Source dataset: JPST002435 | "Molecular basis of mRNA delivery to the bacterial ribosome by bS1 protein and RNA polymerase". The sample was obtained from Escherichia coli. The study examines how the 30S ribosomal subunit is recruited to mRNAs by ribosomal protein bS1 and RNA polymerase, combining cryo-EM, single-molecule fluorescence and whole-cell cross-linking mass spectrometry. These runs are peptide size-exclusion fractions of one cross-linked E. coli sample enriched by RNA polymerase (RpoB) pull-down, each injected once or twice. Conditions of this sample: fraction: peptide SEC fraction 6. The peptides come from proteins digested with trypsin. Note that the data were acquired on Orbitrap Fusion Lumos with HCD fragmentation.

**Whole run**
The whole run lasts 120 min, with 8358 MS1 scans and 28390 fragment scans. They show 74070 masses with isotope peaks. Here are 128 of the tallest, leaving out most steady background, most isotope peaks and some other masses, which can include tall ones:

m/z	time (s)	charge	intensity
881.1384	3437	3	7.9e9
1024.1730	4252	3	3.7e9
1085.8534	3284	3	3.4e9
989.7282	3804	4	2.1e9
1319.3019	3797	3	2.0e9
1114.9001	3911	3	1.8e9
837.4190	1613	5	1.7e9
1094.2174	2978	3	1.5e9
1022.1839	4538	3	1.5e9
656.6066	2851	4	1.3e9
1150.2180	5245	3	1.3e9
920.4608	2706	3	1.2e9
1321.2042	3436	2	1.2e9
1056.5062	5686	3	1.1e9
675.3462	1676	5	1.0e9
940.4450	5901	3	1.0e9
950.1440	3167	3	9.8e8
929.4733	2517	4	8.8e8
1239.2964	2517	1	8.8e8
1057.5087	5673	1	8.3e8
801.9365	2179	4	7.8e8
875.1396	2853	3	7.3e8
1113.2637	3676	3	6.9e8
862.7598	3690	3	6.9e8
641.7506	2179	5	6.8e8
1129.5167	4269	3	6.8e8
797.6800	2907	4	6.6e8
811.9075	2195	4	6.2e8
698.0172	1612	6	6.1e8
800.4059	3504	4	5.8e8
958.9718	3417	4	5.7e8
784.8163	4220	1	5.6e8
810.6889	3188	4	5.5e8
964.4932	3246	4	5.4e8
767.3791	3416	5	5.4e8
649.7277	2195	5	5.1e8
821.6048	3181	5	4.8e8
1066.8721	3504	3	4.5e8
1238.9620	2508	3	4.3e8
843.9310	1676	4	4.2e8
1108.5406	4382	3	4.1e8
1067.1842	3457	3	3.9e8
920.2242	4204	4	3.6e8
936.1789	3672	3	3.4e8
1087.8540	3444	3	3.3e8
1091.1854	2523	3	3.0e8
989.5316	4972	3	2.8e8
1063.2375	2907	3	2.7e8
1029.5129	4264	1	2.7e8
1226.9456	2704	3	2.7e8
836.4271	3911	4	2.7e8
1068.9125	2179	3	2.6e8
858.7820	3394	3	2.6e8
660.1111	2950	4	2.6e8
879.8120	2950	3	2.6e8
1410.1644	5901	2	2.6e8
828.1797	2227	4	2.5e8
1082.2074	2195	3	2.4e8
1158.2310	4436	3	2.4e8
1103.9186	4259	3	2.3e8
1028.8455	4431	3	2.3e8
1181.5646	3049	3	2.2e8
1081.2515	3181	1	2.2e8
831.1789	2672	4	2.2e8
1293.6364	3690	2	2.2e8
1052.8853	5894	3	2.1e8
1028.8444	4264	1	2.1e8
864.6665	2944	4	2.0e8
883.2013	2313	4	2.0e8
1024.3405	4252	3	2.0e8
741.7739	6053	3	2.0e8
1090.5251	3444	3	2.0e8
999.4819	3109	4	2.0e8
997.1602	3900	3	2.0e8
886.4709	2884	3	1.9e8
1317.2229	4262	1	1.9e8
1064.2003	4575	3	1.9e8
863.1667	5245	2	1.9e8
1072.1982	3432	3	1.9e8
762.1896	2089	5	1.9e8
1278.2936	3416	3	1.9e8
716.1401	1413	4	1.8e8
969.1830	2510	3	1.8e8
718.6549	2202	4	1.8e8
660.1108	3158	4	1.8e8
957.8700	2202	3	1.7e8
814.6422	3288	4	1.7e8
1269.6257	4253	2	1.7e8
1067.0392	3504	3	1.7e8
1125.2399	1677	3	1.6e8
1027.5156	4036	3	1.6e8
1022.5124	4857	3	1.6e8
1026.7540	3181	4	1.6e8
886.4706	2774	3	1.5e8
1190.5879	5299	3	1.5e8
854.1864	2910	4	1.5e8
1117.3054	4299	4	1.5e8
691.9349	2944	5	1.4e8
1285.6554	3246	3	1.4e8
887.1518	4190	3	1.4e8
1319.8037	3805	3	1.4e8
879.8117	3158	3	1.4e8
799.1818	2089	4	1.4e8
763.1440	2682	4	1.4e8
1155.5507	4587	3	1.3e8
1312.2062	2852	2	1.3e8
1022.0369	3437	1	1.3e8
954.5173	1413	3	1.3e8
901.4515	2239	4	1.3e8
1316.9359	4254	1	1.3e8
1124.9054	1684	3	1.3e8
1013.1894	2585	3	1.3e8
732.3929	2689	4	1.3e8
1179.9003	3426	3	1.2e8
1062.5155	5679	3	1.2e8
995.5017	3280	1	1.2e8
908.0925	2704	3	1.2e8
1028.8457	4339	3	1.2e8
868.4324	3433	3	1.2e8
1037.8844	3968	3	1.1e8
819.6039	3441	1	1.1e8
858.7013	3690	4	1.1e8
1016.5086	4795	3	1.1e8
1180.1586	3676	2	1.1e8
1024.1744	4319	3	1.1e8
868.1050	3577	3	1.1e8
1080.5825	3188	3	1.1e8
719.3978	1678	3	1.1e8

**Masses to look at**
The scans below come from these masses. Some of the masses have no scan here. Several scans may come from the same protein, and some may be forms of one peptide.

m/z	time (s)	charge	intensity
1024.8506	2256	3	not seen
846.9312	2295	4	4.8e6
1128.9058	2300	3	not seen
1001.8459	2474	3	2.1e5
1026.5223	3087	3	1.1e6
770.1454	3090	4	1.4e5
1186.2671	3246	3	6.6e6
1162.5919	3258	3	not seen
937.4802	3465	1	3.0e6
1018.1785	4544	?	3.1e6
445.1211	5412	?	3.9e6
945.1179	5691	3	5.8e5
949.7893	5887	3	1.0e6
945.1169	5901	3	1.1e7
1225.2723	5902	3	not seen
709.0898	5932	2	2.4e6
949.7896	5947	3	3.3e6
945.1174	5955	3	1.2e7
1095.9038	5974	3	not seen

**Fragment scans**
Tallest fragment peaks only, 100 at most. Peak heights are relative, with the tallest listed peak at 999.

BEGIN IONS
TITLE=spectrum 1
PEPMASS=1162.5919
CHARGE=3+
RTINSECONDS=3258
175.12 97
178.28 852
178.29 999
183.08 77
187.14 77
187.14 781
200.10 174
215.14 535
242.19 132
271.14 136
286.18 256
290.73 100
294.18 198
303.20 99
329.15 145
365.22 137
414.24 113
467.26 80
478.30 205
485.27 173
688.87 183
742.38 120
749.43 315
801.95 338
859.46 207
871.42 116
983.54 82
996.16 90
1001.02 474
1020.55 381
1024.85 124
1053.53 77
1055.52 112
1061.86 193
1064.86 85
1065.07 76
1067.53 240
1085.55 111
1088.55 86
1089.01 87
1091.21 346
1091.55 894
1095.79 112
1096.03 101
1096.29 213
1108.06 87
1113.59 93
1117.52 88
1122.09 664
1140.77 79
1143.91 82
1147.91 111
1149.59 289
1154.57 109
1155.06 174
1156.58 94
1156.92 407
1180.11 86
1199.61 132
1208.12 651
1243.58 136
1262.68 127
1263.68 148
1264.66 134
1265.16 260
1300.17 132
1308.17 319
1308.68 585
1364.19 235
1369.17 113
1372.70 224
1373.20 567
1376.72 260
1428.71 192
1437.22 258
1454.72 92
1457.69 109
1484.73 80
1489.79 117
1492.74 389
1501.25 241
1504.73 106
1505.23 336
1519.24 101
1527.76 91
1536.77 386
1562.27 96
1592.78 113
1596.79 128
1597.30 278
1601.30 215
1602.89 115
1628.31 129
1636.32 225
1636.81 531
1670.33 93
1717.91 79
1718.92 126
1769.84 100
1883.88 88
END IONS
Candidate sequences:
#1 TIAQAQEESLGDNKPADDLLNLEGVDRDLAFK - near certain
Annotation: 294.18: y2; 365.22: y3; 478.30: y4; 749.43: y6; 1020.55: y9; 1149.59: y10; 1262.68: y11; 1376.72: y12; 688.87: y12^2+; 1489.79: y13; 1602.89: y14; 801.95: y14^2+; 1717.91: y15; 859.46: y15^2+; 1001.02: y18^2+; 1065.07: y19^2+; 1122.09: y20^2+; 1208.12: y22^2+; 1264.66: y23^2+; 1308.17: y24^2+; 1372.70: y25^2+; 1437.22: y26^2+; 1501.25: y27^2+; 1536.77: y28^2+; 1067.53: y29^3+; 1636.32: y30^2+; 1091.21: y30^3+; 215.14: b2; 286.18: b3; 414.24: b4; 485.27: b5; 742.38: b7; 871.42: b8; 1243.58: b12; 1883.88: b18; 1055.52: b20^2+; 1369.17: b26^2+; 1504.73: b28^2+; 1596.79: b30^2+; 1670.33: b31^2+; 1113.59: y20-NH3^2+; 1199.61: y22-NH3^2+; 1364.19: y25-NH3^2+; 1428.71: y26-NH3^2+; 1492.74: y27-NH3^2+; 1527.76: y28-H2O^2+; 467.26: b5-H2O; 1053.53: b10-H2O; 187.14: a2; 1156.58: precursor-H2O^3+; 1156.92: precursor-NH3^3+; 200.10: internal-AQ; 271.14: internal-AQA; 329.15: internal-AQE; 1091.55: y30^3+ isotope; 1263.68: y11 isotope; 1265.16: y23^2+ isotope; 1308.68: y24^2+ isotope; 1373.20: y25^2+ isotope; 1505.23: b28^2+ isotope; 1597.30: b30^2+ isotope; 1636.81: y30^2+ isotope; 1718.92: y15 isotope

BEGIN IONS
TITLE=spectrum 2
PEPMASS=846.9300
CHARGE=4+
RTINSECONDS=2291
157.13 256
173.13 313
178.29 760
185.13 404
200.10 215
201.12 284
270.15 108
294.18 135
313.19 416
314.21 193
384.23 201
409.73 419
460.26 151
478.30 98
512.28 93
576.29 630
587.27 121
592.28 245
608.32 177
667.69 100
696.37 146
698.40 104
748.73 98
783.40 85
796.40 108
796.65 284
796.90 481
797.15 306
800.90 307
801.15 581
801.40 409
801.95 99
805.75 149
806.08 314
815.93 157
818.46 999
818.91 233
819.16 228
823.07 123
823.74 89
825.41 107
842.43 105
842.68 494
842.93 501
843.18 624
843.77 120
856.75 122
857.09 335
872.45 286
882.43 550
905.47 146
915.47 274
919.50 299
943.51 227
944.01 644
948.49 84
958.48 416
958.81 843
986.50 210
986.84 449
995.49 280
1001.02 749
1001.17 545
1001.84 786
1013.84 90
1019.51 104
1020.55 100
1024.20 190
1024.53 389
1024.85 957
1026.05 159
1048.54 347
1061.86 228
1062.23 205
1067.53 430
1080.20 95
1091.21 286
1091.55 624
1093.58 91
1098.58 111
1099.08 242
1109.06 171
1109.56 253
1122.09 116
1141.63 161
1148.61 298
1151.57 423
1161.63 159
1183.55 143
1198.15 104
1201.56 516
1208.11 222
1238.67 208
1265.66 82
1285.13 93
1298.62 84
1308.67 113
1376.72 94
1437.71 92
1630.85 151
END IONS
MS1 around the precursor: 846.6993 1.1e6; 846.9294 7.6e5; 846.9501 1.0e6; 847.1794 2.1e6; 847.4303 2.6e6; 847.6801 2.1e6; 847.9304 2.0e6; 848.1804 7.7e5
Against scan 1, this peptide measures about 101.06 Da lighter. The peaks in common include scan 1's y9, y12, y14^2+, y18^2+, y20^2+, y22^2+, y29^3+ and y30^3+.
Candidate sequences:
#1 IAQAQEESLGDNKPADDLLNLEGVDRDLAFK - near certain
Annotation: 294.18: y2; 478.30: y4; 1020.55: y9; 1376.72: y12; 801.95: y14^2+; 1001.02: y18^2+; 667.69: y18^3+; 1122.09: y20^2+; 1208.11: y22^2+; 805.75: y22^3+; 872.45: y24^3+; 915.47: y25^3+; 958.48: y26^3+; 1001.17: y27^3+; 1024.85: y28^3+; 1067.53: y29^3+; 800.90: y29^4+; 1091.21: y30^3+; 185.13: b2; 313.19: b3; 384.23: b4; 512.28: b5; 1080.20: b30^3+; 1109.56: b21-H2O^2+; 157.13: a2; 842.43: precursor-H2O^4+; 842.68: precursor-NH3^4+; 801.15: y29^4+ isotope; 801.40: y29^4+ 2nd isotope; 806.08: y22^3+ isotope; 842.93: precursor-NH3^4+ isotope; 843.18: precursor-NH3^4+ 2nd isotope; 958.81: y26^3+ isotope; 1091.55: y30^3+ isotope

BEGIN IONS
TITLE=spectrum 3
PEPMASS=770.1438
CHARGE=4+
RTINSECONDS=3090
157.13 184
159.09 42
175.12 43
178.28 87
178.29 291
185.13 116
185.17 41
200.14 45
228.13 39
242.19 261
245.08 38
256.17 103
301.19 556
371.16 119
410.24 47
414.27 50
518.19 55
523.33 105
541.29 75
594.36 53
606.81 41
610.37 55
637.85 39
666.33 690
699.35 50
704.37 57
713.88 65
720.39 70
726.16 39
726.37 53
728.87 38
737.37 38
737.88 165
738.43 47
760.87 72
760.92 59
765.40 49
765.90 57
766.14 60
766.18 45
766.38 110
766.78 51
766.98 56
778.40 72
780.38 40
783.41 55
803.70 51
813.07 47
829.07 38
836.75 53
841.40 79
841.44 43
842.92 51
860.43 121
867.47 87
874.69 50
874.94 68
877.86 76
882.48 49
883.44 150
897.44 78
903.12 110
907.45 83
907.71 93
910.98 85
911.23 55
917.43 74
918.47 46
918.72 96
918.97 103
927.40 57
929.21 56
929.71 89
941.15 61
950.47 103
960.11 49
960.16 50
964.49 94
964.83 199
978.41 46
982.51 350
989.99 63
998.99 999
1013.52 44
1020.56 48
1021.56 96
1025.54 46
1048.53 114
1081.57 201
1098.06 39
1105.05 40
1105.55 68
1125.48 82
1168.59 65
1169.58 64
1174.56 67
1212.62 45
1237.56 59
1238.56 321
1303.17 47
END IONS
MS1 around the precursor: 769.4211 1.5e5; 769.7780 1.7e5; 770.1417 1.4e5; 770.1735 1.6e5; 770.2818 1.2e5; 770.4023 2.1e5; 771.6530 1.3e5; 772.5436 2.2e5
Candidate sequences:
#1 AGAPLLAC[Carbamidomethyl]EVVPSQEETLAQTAHWITER - near certain
Annotation: 175.12: y1; 704.37: y5; 841.44: y6; 1013.52: y8; 1212.62: y10; 606.81: y10^2+; 713.88: y12^2+; 778.40: y13^2+; 842.92: y14^2+; 950.47: y16^2+; 998.99: y17^2+; 666.33: y17^3+; 1048.53: y18^2+; 699.35: y18^3+; 1098.06: y19^2+; 960.16: y25^3+; 410.24: b5; 523.33: b6; 594.36: b7; 883.44: b9; 982.51: b10; 1081.57: b11; 989.99: y17-H2O^2+; 964.49: b10-H2O; 159.09: immonium W

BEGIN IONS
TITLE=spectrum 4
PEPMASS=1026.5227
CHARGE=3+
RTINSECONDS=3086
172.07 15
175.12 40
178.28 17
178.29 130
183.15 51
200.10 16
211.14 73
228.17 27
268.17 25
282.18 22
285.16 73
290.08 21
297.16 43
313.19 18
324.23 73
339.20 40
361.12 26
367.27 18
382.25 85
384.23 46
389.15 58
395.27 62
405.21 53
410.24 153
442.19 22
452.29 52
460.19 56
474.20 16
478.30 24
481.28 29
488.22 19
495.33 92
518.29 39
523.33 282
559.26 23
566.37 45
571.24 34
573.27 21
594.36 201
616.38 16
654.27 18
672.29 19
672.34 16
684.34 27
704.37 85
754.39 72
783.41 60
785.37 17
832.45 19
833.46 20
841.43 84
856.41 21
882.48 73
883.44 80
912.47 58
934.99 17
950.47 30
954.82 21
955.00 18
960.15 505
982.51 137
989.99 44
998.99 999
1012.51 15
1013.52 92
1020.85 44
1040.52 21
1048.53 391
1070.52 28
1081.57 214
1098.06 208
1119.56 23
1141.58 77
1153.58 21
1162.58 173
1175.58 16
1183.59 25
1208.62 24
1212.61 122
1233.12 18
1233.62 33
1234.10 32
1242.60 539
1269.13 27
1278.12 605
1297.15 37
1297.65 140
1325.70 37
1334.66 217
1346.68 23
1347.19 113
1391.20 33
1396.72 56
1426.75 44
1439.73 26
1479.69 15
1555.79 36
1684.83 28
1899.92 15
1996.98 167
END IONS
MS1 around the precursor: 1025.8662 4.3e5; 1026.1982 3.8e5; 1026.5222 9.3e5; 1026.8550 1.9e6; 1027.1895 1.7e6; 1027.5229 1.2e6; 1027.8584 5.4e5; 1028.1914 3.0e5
The same neutral mass as scan 3, in a different charge state and at about the same time. The peaks in common include scan 3's y6, y8, y10, y16^2+, y17^2+, y18^2+, y19^2+ and y25^3+.
Candidate sequences:
#1 AGAPLLAC[Carbamidomethyl]EVVPSQEETLAQTAHWITER - near certain
Annotation: 175.12: y1; 405.21: y3; 518.29: y4; 704.37: y5; 841.43: y6; 912.47: y7; 1013.52: y8; 1141.58: y9; 1212.61: y10; 1325.70: y11; 1426.75: y12; 1555.79: y13; 1684.83: y14; 1899.92: y16; 950.47: y16^2+; 1996.98: y17; 998.99: y17^2+; 1048.53: y18^2+; 1098.06: y19^2+; 1162.58: y20^2+; 1242.60: y21^2+; 1278.12: y22^2+; 1334.66: y23^2+; 1391.20: y24^2+; 1439.73: y25^2+; 960.15: y25^3+; 200.10: b3; 297.16: b4; 410.24: b5; 523.33: b6; 594.36: b7; 754.39: b8; 883.44: b9; 982.51: b10; 1081.57: b11; 989.99: y17-H2O^2+; 1153.58: y20-H2O^2+; 382.25: a5; 495.33: a6; 566.37: a7; 1020.85: precursor-NH3^3+; 183.15: internal-PL-CO; 211.14: internal-PL; 282.18: internal-APL; 290.08: internal-C[Carbamidomethyl]E; 313.19: internal-LAQ; 324.23: internal-PLL; 339.20: internal-GAPL; 361.12: internal-AC[Carbamidomethyl]E; 389.15: internal-C[Carbamidomethyl]EV; 395.27: internal-APLL; 442.19: internal-PSQE; 460.19: internal-AC[Carbamidomethyl]EV; 474.20: internal-LAC[Carbamidomethyl]E; 488.22: internal-C[Carbamidomethyl]EVV; 571.24: internal-PSQEE; 672.29: internal-PSQEET; 684.34: internal-PLLAC[Carbamidomethyl]E

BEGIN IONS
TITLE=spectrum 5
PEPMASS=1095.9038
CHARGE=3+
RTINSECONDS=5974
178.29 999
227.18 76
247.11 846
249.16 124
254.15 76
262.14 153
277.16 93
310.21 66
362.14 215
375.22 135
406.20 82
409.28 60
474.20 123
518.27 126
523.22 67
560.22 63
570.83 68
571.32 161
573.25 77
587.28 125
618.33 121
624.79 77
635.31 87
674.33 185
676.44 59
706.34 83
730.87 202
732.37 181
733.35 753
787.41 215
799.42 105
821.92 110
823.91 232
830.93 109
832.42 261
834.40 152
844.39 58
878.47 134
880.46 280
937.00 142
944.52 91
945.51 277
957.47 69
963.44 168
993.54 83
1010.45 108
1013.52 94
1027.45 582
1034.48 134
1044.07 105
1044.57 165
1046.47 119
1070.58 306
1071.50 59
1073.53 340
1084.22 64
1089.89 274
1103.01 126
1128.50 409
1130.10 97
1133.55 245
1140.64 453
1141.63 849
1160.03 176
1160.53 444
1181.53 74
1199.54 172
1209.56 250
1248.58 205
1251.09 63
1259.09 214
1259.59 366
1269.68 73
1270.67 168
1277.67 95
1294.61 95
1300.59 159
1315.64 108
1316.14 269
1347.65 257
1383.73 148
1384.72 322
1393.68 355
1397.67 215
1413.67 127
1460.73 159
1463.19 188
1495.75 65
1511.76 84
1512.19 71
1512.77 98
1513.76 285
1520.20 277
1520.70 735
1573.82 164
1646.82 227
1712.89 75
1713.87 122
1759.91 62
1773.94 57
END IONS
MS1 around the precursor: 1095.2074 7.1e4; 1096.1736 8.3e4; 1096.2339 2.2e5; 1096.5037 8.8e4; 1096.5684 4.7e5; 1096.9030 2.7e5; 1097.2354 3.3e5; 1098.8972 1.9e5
Candidate sequences:
#1 YIEASAAQEAVDVLLSLENEPVLVNGWIDK - near certain
Annotation: 262.14: y2; 375.22: y3; 618.33: y5; 732.37: y6; 944.52: y8; 1140.64: y10; 570.83: y10^2+; 1269.68: y11; 1383.73: y12; 1512.77: y13; 1712.89: y15; 277.16: b2; 406.20: b3; 635.31: b6; 706.34: b7; 834.40: b8; 963.44: b9; 1034.48: b10; 1133.55: b11; 1248.58: b12; 1347.65: b13; 1460.73: b14; 1573.82: b15; 1773.94: b17; 1495.75: y13-NH3; 249.16: a2; 310.21: internal-PVL; 409.28: internal-PVLV

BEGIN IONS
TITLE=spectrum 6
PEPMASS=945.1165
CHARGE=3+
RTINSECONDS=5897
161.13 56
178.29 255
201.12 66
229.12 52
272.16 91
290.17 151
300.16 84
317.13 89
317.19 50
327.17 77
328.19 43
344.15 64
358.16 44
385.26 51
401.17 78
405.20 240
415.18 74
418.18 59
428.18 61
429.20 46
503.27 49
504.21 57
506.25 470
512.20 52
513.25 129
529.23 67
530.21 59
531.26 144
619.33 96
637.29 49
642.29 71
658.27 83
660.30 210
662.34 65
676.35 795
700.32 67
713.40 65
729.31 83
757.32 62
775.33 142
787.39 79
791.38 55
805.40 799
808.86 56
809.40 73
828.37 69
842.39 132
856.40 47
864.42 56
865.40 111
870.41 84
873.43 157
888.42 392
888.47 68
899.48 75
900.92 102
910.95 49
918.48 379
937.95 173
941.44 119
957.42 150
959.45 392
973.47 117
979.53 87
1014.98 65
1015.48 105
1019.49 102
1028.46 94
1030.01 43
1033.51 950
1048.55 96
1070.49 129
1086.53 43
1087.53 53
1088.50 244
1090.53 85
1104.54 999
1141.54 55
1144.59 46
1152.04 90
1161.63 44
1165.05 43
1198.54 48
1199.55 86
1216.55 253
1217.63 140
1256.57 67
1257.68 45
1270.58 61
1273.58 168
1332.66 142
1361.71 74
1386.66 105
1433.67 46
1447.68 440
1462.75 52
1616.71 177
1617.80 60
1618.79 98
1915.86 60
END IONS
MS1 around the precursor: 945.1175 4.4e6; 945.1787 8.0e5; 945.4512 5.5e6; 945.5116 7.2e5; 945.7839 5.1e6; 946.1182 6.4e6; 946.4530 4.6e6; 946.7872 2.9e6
Candidate sequences:
#1 GVC[Carbamidomethyl]TLEDLAEQGIDDLADIEGLTDE[Methyl]K - likely
#2 GVC[Carbamidomethyl]TLEDLAEQGIDDLADIEGLTDEK[Methyl] - long shot
Same sequence; the site is what is uncertain.
Annotation under the best match: 290.17: y2; 405.20: y3; 506.25: y4; 619.33: y5; 676.35: y6; 805.40: y7; 918.48: y8; 1033.51: y9; 1104.54: y10; 1217.63: y11; 1332.66: y12; 1447.68: y13; 1617.80: y15; 809.40: y15^2+; 873.43: y16^2+; 937.95: y17^2+; 973.47: y18^2+; 1030.01: y19^2+; 1087.53: y20^2+; 1152.04: y21^2+; 317.13: b3; 418.18: b4; 531.26: b5; 660.30: b6; 775.33: b7; 888.42: b8; 959.45: b9; 1088.50: b10; 1216.55: b11; 1273.58: b12; 1386.66: b13; 1616.71: b15; 1915.86: b18; 272.16: y2-H2O; 787.39: y7-H2O; 1086.53: y10-H2O; 864.42: y16-H2O^2+; 513.25: b5-H2O; 642.29: b6-H2O; 757.32: b7-H2O; 870.41: b8-H2O; 941.44: b9-H2O; 1070.49: b10-H2O; 1198.54: b11-H2O; 503.27: a5; 201.12: internal-DL-CO; 229.12: internal-DL; 300.16: internal-DLA; 344.15: internal-IDD; 358.16: internal-LED; 401.17: internal-GIDD; 415.18: internal-DDLA; 429.20: internal-EDLA; 504.21: internal-C[Carbamidomethyl]TLE; 1618.79: y15 isotope

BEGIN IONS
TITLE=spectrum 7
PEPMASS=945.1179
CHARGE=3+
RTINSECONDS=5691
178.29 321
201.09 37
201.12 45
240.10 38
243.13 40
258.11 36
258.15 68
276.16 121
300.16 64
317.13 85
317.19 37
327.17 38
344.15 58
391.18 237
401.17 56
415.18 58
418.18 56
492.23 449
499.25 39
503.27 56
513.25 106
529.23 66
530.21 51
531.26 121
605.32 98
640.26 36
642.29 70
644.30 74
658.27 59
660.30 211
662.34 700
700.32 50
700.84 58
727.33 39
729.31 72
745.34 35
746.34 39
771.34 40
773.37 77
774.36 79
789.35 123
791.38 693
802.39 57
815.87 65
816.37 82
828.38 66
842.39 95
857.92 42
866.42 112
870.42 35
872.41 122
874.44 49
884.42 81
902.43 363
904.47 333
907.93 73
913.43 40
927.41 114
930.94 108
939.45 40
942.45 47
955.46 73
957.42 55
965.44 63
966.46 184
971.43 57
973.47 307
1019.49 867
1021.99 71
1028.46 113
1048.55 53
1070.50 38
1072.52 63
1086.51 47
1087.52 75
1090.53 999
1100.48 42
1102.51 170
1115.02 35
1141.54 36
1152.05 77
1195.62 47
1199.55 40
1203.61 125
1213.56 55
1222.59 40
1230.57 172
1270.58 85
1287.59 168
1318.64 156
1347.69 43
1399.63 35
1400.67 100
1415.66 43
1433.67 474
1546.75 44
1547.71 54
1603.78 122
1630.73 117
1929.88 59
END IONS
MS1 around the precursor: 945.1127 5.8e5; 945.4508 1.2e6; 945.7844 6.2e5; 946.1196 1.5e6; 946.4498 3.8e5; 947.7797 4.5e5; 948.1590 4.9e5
Candidate sequences: unknown

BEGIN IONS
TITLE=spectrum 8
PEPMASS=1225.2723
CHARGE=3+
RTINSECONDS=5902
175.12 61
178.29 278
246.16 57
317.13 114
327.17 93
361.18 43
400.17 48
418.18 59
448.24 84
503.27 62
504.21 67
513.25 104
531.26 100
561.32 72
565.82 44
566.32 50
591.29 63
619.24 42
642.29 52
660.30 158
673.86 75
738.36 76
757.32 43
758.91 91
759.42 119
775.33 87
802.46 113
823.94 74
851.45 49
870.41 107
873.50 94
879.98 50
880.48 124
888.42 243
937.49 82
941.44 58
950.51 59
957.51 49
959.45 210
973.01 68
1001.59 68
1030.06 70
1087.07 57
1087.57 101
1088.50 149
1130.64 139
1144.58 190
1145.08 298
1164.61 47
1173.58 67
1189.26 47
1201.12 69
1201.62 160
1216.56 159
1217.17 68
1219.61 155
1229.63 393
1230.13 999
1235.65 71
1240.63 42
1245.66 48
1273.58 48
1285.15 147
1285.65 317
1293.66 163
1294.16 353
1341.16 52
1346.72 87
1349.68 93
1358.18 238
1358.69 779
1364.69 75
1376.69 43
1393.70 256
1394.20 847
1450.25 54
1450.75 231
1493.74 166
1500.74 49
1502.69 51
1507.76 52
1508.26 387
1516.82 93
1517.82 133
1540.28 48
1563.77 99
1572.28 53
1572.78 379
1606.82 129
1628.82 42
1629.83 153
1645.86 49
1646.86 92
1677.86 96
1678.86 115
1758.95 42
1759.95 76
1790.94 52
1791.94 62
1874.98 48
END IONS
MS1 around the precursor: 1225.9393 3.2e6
Candidate sequences:
#1 GVC[Carbamidomethyl]TLEDLAEQGIDDLADIEGLTDEKAGALIMAAR - near certain
Annotation: 175.12: y1; 246.16: y2; 448.24: y4; 561.32: y5; 802.46: y8; 873.50: y9; 1001.59: y10; 1130.64: y11; 565.82: y11^2+; 1245.66: y12; 1346.72: y13; 673.86: y13^2+; 1516.82: y15; 758.91: y15^2+; 1645.86: y16; 1758.95: y17; 879.98: y17^2+; 937.49: y18^2+; 973.01: y19^2+; 1087.07: y21^2+; 1144.58: y22^2+; 1201.12: y23^2+; 1229.63: y24^2+; 1293.66: y25^2+; 1358.18: y26^2+; 1393.70: y27^2+; 1450.25: y28^2+; 1507.76: y29^2+; 1572.28: y30^2+; 1628.82: y31^2+; 317.13: b3; 418.18: b4; 531.26: b5; 660.30: b6; 775.33: b7; 888.42: b8; 959.45: b9; 1088.50: b10; 1216.56: b11; 1273.58: b12; 1285.15: y25-NH3^2+; 1349.68: y26-NH3^2+; 1563.77: y30-NH3^2+; 400.17: b4-H2O; 513.25: b5-H2O; 642.29: b6-H2O; 757.32: b7-H2O; 870.41: b8-H2O; 941.44: b9-H2O; 503.27: a5; 1219.61: precursor-NH3^3+; 504.21: internal-C[Carbamidomethyl]TLE; 566.32: y11^2+ isotope; 759.42: y15^2+ isotope; 1087.57: y21^2+ isotope; 1145.08: y22^2+ isotope; 1201.62: y23^2+ isotope; 1230.13: y24^2+ isotope; 1285.65: y25-NH3^2+ isotope; 1294.16: y25^2+ isotope; 1517.82: y15 isotope; 1646.86: y16 isotope; 1759.95: y17 isotope

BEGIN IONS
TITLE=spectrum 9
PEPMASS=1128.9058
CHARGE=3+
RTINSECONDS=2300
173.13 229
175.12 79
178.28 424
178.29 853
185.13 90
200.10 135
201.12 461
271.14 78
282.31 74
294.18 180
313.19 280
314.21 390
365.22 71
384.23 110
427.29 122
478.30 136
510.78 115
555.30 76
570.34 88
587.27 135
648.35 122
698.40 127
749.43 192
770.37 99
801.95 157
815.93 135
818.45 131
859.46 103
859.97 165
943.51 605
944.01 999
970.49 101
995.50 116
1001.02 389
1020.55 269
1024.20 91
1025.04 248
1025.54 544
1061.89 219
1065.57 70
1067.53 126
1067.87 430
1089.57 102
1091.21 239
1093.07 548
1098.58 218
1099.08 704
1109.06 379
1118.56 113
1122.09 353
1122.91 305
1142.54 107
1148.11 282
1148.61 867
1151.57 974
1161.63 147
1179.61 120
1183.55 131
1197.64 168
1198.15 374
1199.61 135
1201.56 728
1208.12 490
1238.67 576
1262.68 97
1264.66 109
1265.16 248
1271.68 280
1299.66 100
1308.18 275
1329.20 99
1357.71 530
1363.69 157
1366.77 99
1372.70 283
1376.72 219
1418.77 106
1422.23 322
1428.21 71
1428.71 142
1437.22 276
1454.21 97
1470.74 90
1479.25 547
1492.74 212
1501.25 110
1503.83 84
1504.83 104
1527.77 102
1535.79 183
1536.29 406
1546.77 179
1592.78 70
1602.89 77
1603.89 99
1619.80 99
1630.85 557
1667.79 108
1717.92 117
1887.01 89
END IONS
The same neutral mass as scan 2, at another charge and at about the same time. Shared peaks include that scan's y9, y12, y14^2+, y18^2+, y20^2+, y22^2+, y29^3+ and y30^3+.
Candidate sequences:
#1 IAQAQEESLGDNKPADDLLNLEGVDRDLAFK - near certain
Annotation: 294.18: y2; 365.22: y3; 478.30: y4; 749.43: y6; 1020.55: y9; 510.78: y9^2+; 1262.68: y11; 1376.72: y12; 1602.89: y14; 801.95: y14^2+; 1717.92: y15; 859.46: y15^2+; 1001.02: y18^2+; 1122.09: y20^2+; 1179.61: y21^2+; 1208.12: y22^2+; 1264.66: y23^2+; 1308.18: y24^2+; 1372.70: y25^2+; 1437.22: y26^2+; 1501.25: y27^2+; 1067.53: y29^3+; 1091.21: y30^3+; 185.13: b2; 313.19: b3; 384.23: b4; 770.37: b7; 970.49: b9; 1142.54: b11; 1667.79: b16; 1118.56: b21^2+; 1454.21: b27^2+; 1619.80: b30^2+; 1199.61: y22-NH3^2+; 1299.66: y24-NH3^2+; 1363.69: y25-H2O^2+; 1428.21: y26-H2O^2+; 1428.71: y26-NH3^2+; 1492.74: y27-NH3^2+; 1527.77: y28-H2O^2+; 1122.91: precursor-H2O^3+; 271.14: internal-AQA; 859.97: y15^2+ isotope; 1067.87: y29^3+ isotope; 1265.16: y23^2+ isotope; 1603.89: y14 isotope

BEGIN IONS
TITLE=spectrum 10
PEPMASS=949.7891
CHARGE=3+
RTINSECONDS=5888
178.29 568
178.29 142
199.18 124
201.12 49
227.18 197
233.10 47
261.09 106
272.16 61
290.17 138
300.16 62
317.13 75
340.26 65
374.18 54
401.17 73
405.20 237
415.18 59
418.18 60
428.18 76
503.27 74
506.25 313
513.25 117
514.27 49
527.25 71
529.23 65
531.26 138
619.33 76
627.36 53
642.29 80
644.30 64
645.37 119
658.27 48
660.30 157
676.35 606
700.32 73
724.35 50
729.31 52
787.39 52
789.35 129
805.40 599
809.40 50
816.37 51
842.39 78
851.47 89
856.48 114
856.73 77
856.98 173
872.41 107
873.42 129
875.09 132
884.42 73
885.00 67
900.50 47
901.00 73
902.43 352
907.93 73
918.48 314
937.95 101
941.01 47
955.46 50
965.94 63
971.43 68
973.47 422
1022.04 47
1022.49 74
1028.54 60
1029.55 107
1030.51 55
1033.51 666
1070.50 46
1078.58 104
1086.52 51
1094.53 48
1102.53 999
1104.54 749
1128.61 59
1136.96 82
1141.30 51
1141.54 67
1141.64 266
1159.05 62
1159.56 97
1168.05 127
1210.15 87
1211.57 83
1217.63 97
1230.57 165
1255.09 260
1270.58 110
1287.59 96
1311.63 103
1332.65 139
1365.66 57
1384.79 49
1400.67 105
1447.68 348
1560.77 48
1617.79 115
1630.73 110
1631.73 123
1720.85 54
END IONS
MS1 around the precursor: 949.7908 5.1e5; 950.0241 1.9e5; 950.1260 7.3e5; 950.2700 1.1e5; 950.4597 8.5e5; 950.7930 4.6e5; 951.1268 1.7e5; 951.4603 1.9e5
Candidate sequences: unknown

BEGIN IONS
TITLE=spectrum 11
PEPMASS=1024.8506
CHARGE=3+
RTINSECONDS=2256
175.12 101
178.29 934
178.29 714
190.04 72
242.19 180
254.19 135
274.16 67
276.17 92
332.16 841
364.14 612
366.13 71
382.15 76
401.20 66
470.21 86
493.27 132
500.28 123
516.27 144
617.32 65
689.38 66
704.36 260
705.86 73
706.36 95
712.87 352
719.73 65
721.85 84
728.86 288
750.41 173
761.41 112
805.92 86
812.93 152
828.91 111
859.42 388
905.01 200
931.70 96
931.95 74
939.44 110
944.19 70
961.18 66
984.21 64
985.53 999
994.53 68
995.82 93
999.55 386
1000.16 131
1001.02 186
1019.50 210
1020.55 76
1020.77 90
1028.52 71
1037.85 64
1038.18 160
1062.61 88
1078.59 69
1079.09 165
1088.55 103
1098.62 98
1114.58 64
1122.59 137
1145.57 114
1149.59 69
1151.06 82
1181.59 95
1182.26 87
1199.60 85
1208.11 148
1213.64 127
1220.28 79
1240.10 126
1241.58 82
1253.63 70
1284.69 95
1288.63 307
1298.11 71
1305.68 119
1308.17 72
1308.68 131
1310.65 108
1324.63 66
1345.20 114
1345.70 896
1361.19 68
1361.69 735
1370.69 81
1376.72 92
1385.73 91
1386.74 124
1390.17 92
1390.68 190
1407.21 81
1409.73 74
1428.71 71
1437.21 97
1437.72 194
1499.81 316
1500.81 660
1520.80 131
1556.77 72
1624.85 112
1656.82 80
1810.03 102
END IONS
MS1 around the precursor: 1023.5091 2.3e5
Against scan 2, the neutral mass is about 312.16 Da lighter. Shared peaks include that scan's y9, y12, y18^2+ and y22^2+.
Candidate sequences:
#1 AQEESLGDNKPADDLLNLEGVDRDLAFK - likely
Annotation: 1020.55: y9; 1149.59: y10; 1376.72: y12; 1001.02: y18^2+; 1208.11: y22^2+; 1308.17: y24^2+; 1437.21: y26^2+; 1298.11: b24^2+; 1390.17: b26^2+; 1199.60: y22-NH3^2+; 1428.71: y26-NH3^2+; 1308.68: y24^2+ isotope; 1390.68: b26^2+ isotope; 1437.72: y26^2+ isotope

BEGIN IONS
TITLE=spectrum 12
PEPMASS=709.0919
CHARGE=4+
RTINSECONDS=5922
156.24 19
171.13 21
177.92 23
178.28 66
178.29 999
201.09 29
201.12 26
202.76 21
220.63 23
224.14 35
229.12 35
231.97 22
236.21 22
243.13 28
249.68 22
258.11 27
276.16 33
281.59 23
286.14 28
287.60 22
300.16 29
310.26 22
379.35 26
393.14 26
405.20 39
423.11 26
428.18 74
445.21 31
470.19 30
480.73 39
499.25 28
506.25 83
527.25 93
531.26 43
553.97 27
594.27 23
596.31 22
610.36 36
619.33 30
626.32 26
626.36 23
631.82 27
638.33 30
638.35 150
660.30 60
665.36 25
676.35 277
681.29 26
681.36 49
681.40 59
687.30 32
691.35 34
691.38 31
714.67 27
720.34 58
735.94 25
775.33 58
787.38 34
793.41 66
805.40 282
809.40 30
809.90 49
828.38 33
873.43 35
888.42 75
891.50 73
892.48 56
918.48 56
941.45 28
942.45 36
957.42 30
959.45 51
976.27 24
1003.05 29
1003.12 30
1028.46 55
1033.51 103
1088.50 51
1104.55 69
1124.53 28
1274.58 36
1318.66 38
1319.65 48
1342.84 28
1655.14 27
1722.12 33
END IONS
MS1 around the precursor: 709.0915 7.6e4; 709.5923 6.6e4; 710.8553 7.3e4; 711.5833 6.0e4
Candidate sequences: unassigned

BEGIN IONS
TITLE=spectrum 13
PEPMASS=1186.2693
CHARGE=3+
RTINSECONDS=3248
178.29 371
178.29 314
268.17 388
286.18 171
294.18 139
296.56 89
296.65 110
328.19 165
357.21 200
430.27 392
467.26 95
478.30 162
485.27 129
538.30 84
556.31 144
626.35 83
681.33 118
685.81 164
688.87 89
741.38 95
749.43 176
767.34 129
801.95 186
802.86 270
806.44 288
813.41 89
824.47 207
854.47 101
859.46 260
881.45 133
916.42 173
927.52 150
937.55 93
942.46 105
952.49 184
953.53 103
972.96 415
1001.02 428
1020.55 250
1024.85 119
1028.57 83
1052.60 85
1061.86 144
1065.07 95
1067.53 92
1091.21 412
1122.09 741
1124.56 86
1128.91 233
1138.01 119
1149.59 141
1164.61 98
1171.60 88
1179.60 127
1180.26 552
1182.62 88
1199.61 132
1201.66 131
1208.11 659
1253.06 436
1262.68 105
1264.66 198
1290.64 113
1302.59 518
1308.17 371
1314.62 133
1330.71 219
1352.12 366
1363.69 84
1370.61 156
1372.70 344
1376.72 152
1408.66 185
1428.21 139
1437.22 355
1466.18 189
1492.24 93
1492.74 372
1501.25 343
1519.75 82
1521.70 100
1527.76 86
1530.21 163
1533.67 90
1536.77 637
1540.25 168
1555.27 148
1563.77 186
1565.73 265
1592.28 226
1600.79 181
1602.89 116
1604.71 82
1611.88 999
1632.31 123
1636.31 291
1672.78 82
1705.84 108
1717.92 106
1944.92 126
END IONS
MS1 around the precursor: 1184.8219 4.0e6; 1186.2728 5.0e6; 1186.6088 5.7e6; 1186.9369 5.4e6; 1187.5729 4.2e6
Against scan 1, this peptide measures about 71.03 Da heavier. The peaks in common include that scan's y23^2+, y24^2+, y25^2+, y26^2+, y27^2+, y28^2+, y30^2+ and y30^3+. Shifted by that mass: that scan's b2 to 286.18 (b3 here), b3 to 357.21 (b4 here), b4 to 485.27 (b5 here), b5 to 556.31 (b6 here), b7 to 813.41 (b8 here).
Candidate sequences:
#1 ATIAQAQEESLGDNKPADDLLNLEGVDRDLAFK - near certain
Annotation: 294.18: y2; 478.30: y4; 749.43: y6; 1020.55: y9; 1149.59: y10; 1262.68: y11; 1376.72: y12; 688.87: y12^2+; 1602.89: y14; 801.95: y14^2+; 1717.92: y15; 859.46: y15^2+; 952.49: y17^2+; 1001.02: y18^2+; 1065.07: y19^2+; 1122.09: y20^2+; 1179.60: y21^2+; 1208.11: y22^2+; 1264.66: y23^2+; 1308.17: y24^2+; 1372.70: y25^2+; 1437.22: y26^2+; 1501.25: y27^2+; 1536.77: y28^2+; 1600.79: y29^2+; 1636.31: y30^2+; 1091.21: y30^3+; 1128.91: y31^3+; 286.18: b3; 357.21: b4; 485.27: b5; 556.31: b6; 813.41: b8; 942.46: b9; 1199.61: b12; 1314.62: b13; 1540.25: b29^2+; 1632.31: b31^2+; 1705.84: b32^2+; 1363.69: y25-H2O^2+; 1428.21: y26-H2O^2+; 1492.24: y27-H2O^2+; 1492.74: y27-NH3^2+; 1527.76: y28-H2O^2+; 1592.28: y29-NH3^2+; 268.17: b3-H2O; 467.26: b5-H2O; 538.30: b6-H2O; 1124.56: b11-H2O; 1171.60: a12; 1180.26: precursor-H2O^3+

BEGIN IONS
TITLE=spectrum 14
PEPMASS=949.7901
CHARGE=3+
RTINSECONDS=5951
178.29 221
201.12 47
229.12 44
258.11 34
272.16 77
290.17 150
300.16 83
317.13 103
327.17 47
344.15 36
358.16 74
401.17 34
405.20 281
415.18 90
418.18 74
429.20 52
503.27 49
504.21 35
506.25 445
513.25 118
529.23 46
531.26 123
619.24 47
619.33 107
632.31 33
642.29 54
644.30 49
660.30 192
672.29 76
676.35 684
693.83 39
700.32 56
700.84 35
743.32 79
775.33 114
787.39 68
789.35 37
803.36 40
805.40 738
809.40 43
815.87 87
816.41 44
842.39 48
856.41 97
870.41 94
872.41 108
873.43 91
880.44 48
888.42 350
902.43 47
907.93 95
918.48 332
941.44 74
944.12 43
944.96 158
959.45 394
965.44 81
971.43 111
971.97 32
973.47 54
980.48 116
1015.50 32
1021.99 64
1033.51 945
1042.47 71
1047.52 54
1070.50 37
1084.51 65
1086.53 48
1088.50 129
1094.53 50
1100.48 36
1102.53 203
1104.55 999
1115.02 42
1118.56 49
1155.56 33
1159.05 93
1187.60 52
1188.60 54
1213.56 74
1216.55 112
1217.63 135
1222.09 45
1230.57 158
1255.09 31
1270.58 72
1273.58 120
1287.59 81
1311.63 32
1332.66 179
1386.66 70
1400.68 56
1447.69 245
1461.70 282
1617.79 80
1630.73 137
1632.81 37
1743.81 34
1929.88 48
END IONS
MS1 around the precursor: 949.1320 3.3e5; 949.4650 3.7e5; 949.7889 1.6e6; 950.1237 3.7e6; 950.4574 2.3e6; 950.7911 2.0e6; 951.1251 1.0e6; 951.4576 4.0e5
Relative to scan 8, the neutral mass is about 826.45 Da lighter. Recurring here: scan 8's b3, b4, b5, b6, b7, b8 and b9. Shifted by that mass, divided by the ion's charge: that scan's y26^2+ to 944.96 (y17^2+ here), y27^2+ to 980.48 (y18^2+ here), y29^2+ to 1094.53 (y20^2+ here), y30^2+ to 1159.05 (y21^2+ here).
Candidate sequences:
#1 GVC[Carbamidomethyl]TLEDLAE[Methyl]QGIDDLADIEGLTDE[Methyl]K - likely
Annotation: 290.17: y2; 405.20: y3; 506.25: y4; 619.33: y5; 676.35: y6; 805.40: y7; 918.48: y8; 1033.51: y9; 1104.55: y10; 1217.63: y11; 1332.66: y12; 1447.69: y13; 1617.79: y15; 809.40: y15^2+; 873.43: y16^2+; 944.96: y17^2+; 980.48: y18^2+; 1094.53: y20^2+; 1159.05: y21^2+; 317.13: b3; 418.18: b4; 531.26: b5; 660.30: b6; 775.33: b7; 888.42: b8; 959.45: b9; 1230.57: b11; 1287.59: b12; 1400.68: b13; 1630.73: b15; 1743.81: b16; 1929.88: b18; 272.16: y2-H2O; 787.39: y7-H2O; 1015.50: y9-H2O; 1086.53: y10-H2O; 971.97: y18-NH3^2+; 1386.66: y25-H2O^2+; 513.25: b5-H2O; 642.29: b6-H2O; 870.41: b8-H2O; 941.44: b9-H2O; 503.27: a5; 632.31: a6; 944.12: precursor-NH3^3+; 201.12: internal-DL-CO; 229.12: internal-DL; 300.16: internal-DLA; 344.15: internal-IDD; 358.16: internal-LED; 401.17: internal-GIDD; 415.18: internal-DDLA; 429.20: internal-EDLA; 504.21: internal-C[Carbamidomethyl]TLE

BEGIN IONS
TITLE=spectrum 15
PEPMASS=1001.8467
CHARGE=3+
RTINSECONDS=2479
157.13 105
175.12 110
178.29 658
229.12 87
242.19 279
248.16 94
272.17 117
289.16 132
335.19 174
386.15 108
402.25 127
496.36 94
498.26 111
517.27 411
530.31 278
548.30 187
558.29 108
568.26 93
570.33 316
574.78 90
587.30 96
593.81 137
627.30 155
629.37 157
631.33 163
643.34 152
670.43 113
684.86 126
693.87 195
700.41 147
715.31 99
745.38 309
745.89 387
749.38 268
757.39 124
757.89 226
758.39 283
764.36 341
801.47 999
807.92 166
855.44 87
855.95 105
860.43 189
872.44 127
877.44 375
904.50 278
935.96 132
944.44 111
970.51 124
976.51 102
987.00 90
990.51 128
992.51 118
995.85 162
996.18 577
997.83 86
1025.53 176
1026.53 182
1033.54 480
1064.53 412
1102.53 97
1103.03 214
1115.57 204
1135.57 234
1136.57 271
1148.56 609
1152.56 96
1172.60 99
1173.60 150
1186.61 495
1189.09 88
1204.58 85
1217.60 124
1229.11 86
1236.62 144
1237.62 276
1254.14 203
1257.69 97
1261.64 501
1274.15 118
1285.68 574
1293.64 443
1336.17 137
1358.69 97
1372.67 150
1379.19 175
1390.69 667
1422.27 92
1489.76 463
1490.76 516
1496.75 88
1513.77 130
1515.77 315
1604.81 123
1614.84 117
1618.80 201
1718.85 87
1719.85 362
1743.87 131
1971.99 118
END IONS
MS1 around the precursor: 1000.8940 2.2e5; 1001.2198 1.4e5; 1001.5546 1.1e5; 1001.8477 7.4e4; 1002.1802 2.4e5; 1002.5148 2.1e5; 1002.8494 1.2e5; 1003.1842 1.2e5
Candidate sequences:
#1 KQAELPASAEFINNPVGTAC[Carbamidomethyl]GFAVQLNR isolated at M+1 - very likely
Annotation: 175.12: y1; 289.16: y2; 402.25: y3; 530.31: y4; 629.37: y5; 700.41: y6; 904.50: y8; 1064.53: y9; 1135.57: y10; 1236.62: y11; 1293.64: y12; 1489.76: y14; 745.38: y14^2+; 570.33: b5; 1025.53: b10; 1172.60: b11; 1285.68: b12; 643.34: b12^2+; 1513.77: b14; 757.39: b14^2+; 855.44: b16^2+; 1496.75: b14-NH3; 1257.69: a12; 745.89: y14^2+ isotope; 757.89: b14^2+ isotope; 758.39: b14^2+ 2nd isotope; 855.95: b16^2+ isotope; 1026.53: b10 isotope; 1136.57: y10 isotope; 1173.60: b11 isotope; 1237.62: y11 isotope; 1490.76: y14 isotope

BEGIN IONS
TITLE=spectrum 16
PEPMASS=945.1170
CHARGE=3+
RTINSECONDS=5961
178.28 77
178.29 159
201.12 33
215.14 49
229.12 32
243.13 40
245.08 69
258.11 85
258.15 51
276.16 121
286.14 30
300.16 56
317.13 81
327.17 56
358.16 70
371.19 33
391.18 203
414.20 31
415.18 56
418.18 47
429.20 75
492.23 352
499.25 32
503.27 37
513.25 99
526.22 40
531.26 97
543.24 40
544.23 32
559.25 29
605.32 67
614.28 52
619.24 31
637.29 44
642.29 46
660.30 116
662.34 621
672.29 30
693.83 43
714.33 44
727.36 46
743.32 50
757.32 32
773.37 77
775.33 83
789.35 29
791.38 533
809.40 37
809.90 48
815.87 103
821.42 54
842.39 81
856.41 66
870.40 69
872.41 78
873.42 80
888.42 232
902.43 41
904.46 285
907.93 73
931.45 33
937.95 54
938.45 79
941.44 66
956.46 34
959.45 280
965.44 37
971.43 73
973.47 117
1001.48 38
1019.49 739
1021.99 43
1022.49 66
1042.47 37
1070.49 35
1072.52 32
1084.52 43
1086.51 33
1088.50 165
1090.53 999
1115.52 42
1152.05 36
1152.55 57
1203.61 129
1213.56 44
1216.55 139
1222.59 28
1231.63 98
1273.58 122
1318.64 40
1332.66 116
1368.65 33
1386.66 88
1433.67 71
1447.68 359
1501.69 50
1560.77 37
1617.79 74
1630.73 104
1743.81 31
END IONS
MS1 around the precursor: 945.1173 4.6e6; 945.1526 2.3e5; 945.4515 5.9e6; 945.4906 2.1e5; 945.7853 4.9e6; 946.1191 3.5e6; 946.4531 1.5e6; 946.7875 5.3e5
Candidate sequences: none found

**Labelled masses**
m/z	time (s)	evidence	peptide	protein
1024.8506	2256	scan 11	AQEESLGDNKPADDLLNLEGVDRDLAFK (uncertain)	nusA, if the peptide is right
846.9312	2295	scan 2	IAQAQEESLGDNKPADDLLNLEGVDRDLAFK	nusA
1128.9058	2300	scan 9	IAQAQEESLGDNKPADDLLNLEGVDRDLAFK	nusA
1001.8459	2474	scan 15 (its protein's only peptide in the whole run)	KQAELPASAEFINNPVGTAC[Carbamidomethyl]GFAVQLNR isolated at M+1	yfaY (rests on one peptide)
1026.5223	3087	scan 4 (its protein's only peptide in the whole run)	AGAPLLAC[Carbamidomethyl]EVVPSQEETLAQTAHWITER	yfaY (rests on one peptide)
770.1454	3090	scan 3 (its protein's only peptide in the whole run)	AGAPLLAC[Carbamidomethyl]EVVPSQEETLAQTAHWITER	yfaY (rests on one peptide)
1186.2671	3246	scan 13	ATIAQAQEESLGDNKPADDLLNLEGVDRDLAFK	nusA
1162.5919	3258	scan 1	TIAQAQEESLGDNKPADDLLNLEGVDRDLAFK	nusA
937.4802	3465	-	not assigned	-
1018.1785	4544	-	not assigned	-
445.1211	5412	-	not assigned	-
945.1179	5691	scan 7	not assigned	-
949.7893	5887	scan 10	not assigned	-
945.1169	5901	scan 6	GVC[Carbamidomethyl]TLEDLAEQGIDDLADIEGLTDE[Methyl]K (site uncertain)	nusA
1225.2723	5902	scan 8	GVC[Carbamidomethyl]TLEDLAEQGIDDLADIEGLTDEKAGALIMAAR	nusA
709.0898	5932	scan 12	not assigned	-
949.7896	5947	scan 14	GVC[Carbamidomethyl]TLEDLAE[Methyl]QGIDDLADIEGLTDE[Methyl]K (uncertain)	nusA, if the peptide is right
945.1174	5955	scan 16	not assigned	-
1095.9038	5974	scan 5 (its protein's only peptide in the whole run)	YIEASAAQEAVDVLLSLENEPVLVNGWIDK	matP (rests on one peptide)

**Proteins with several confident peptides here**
- Scans 1, 2, 6, 8, 9 and 13: 5 peptides of Transcription termination/antitermination protein NusA (nusA, P0AFF8). These scans cover residues 415-447 and 452-486 of its 495 residues. Scans 11 and 14 may belong here too.
- Scans 3, 4 and 15: 2 peptides of NMN amidohydrolase-like protein YfaY (yfaY, P77808). These scans cover residues 117-144 and 288-315 of its 400 residues.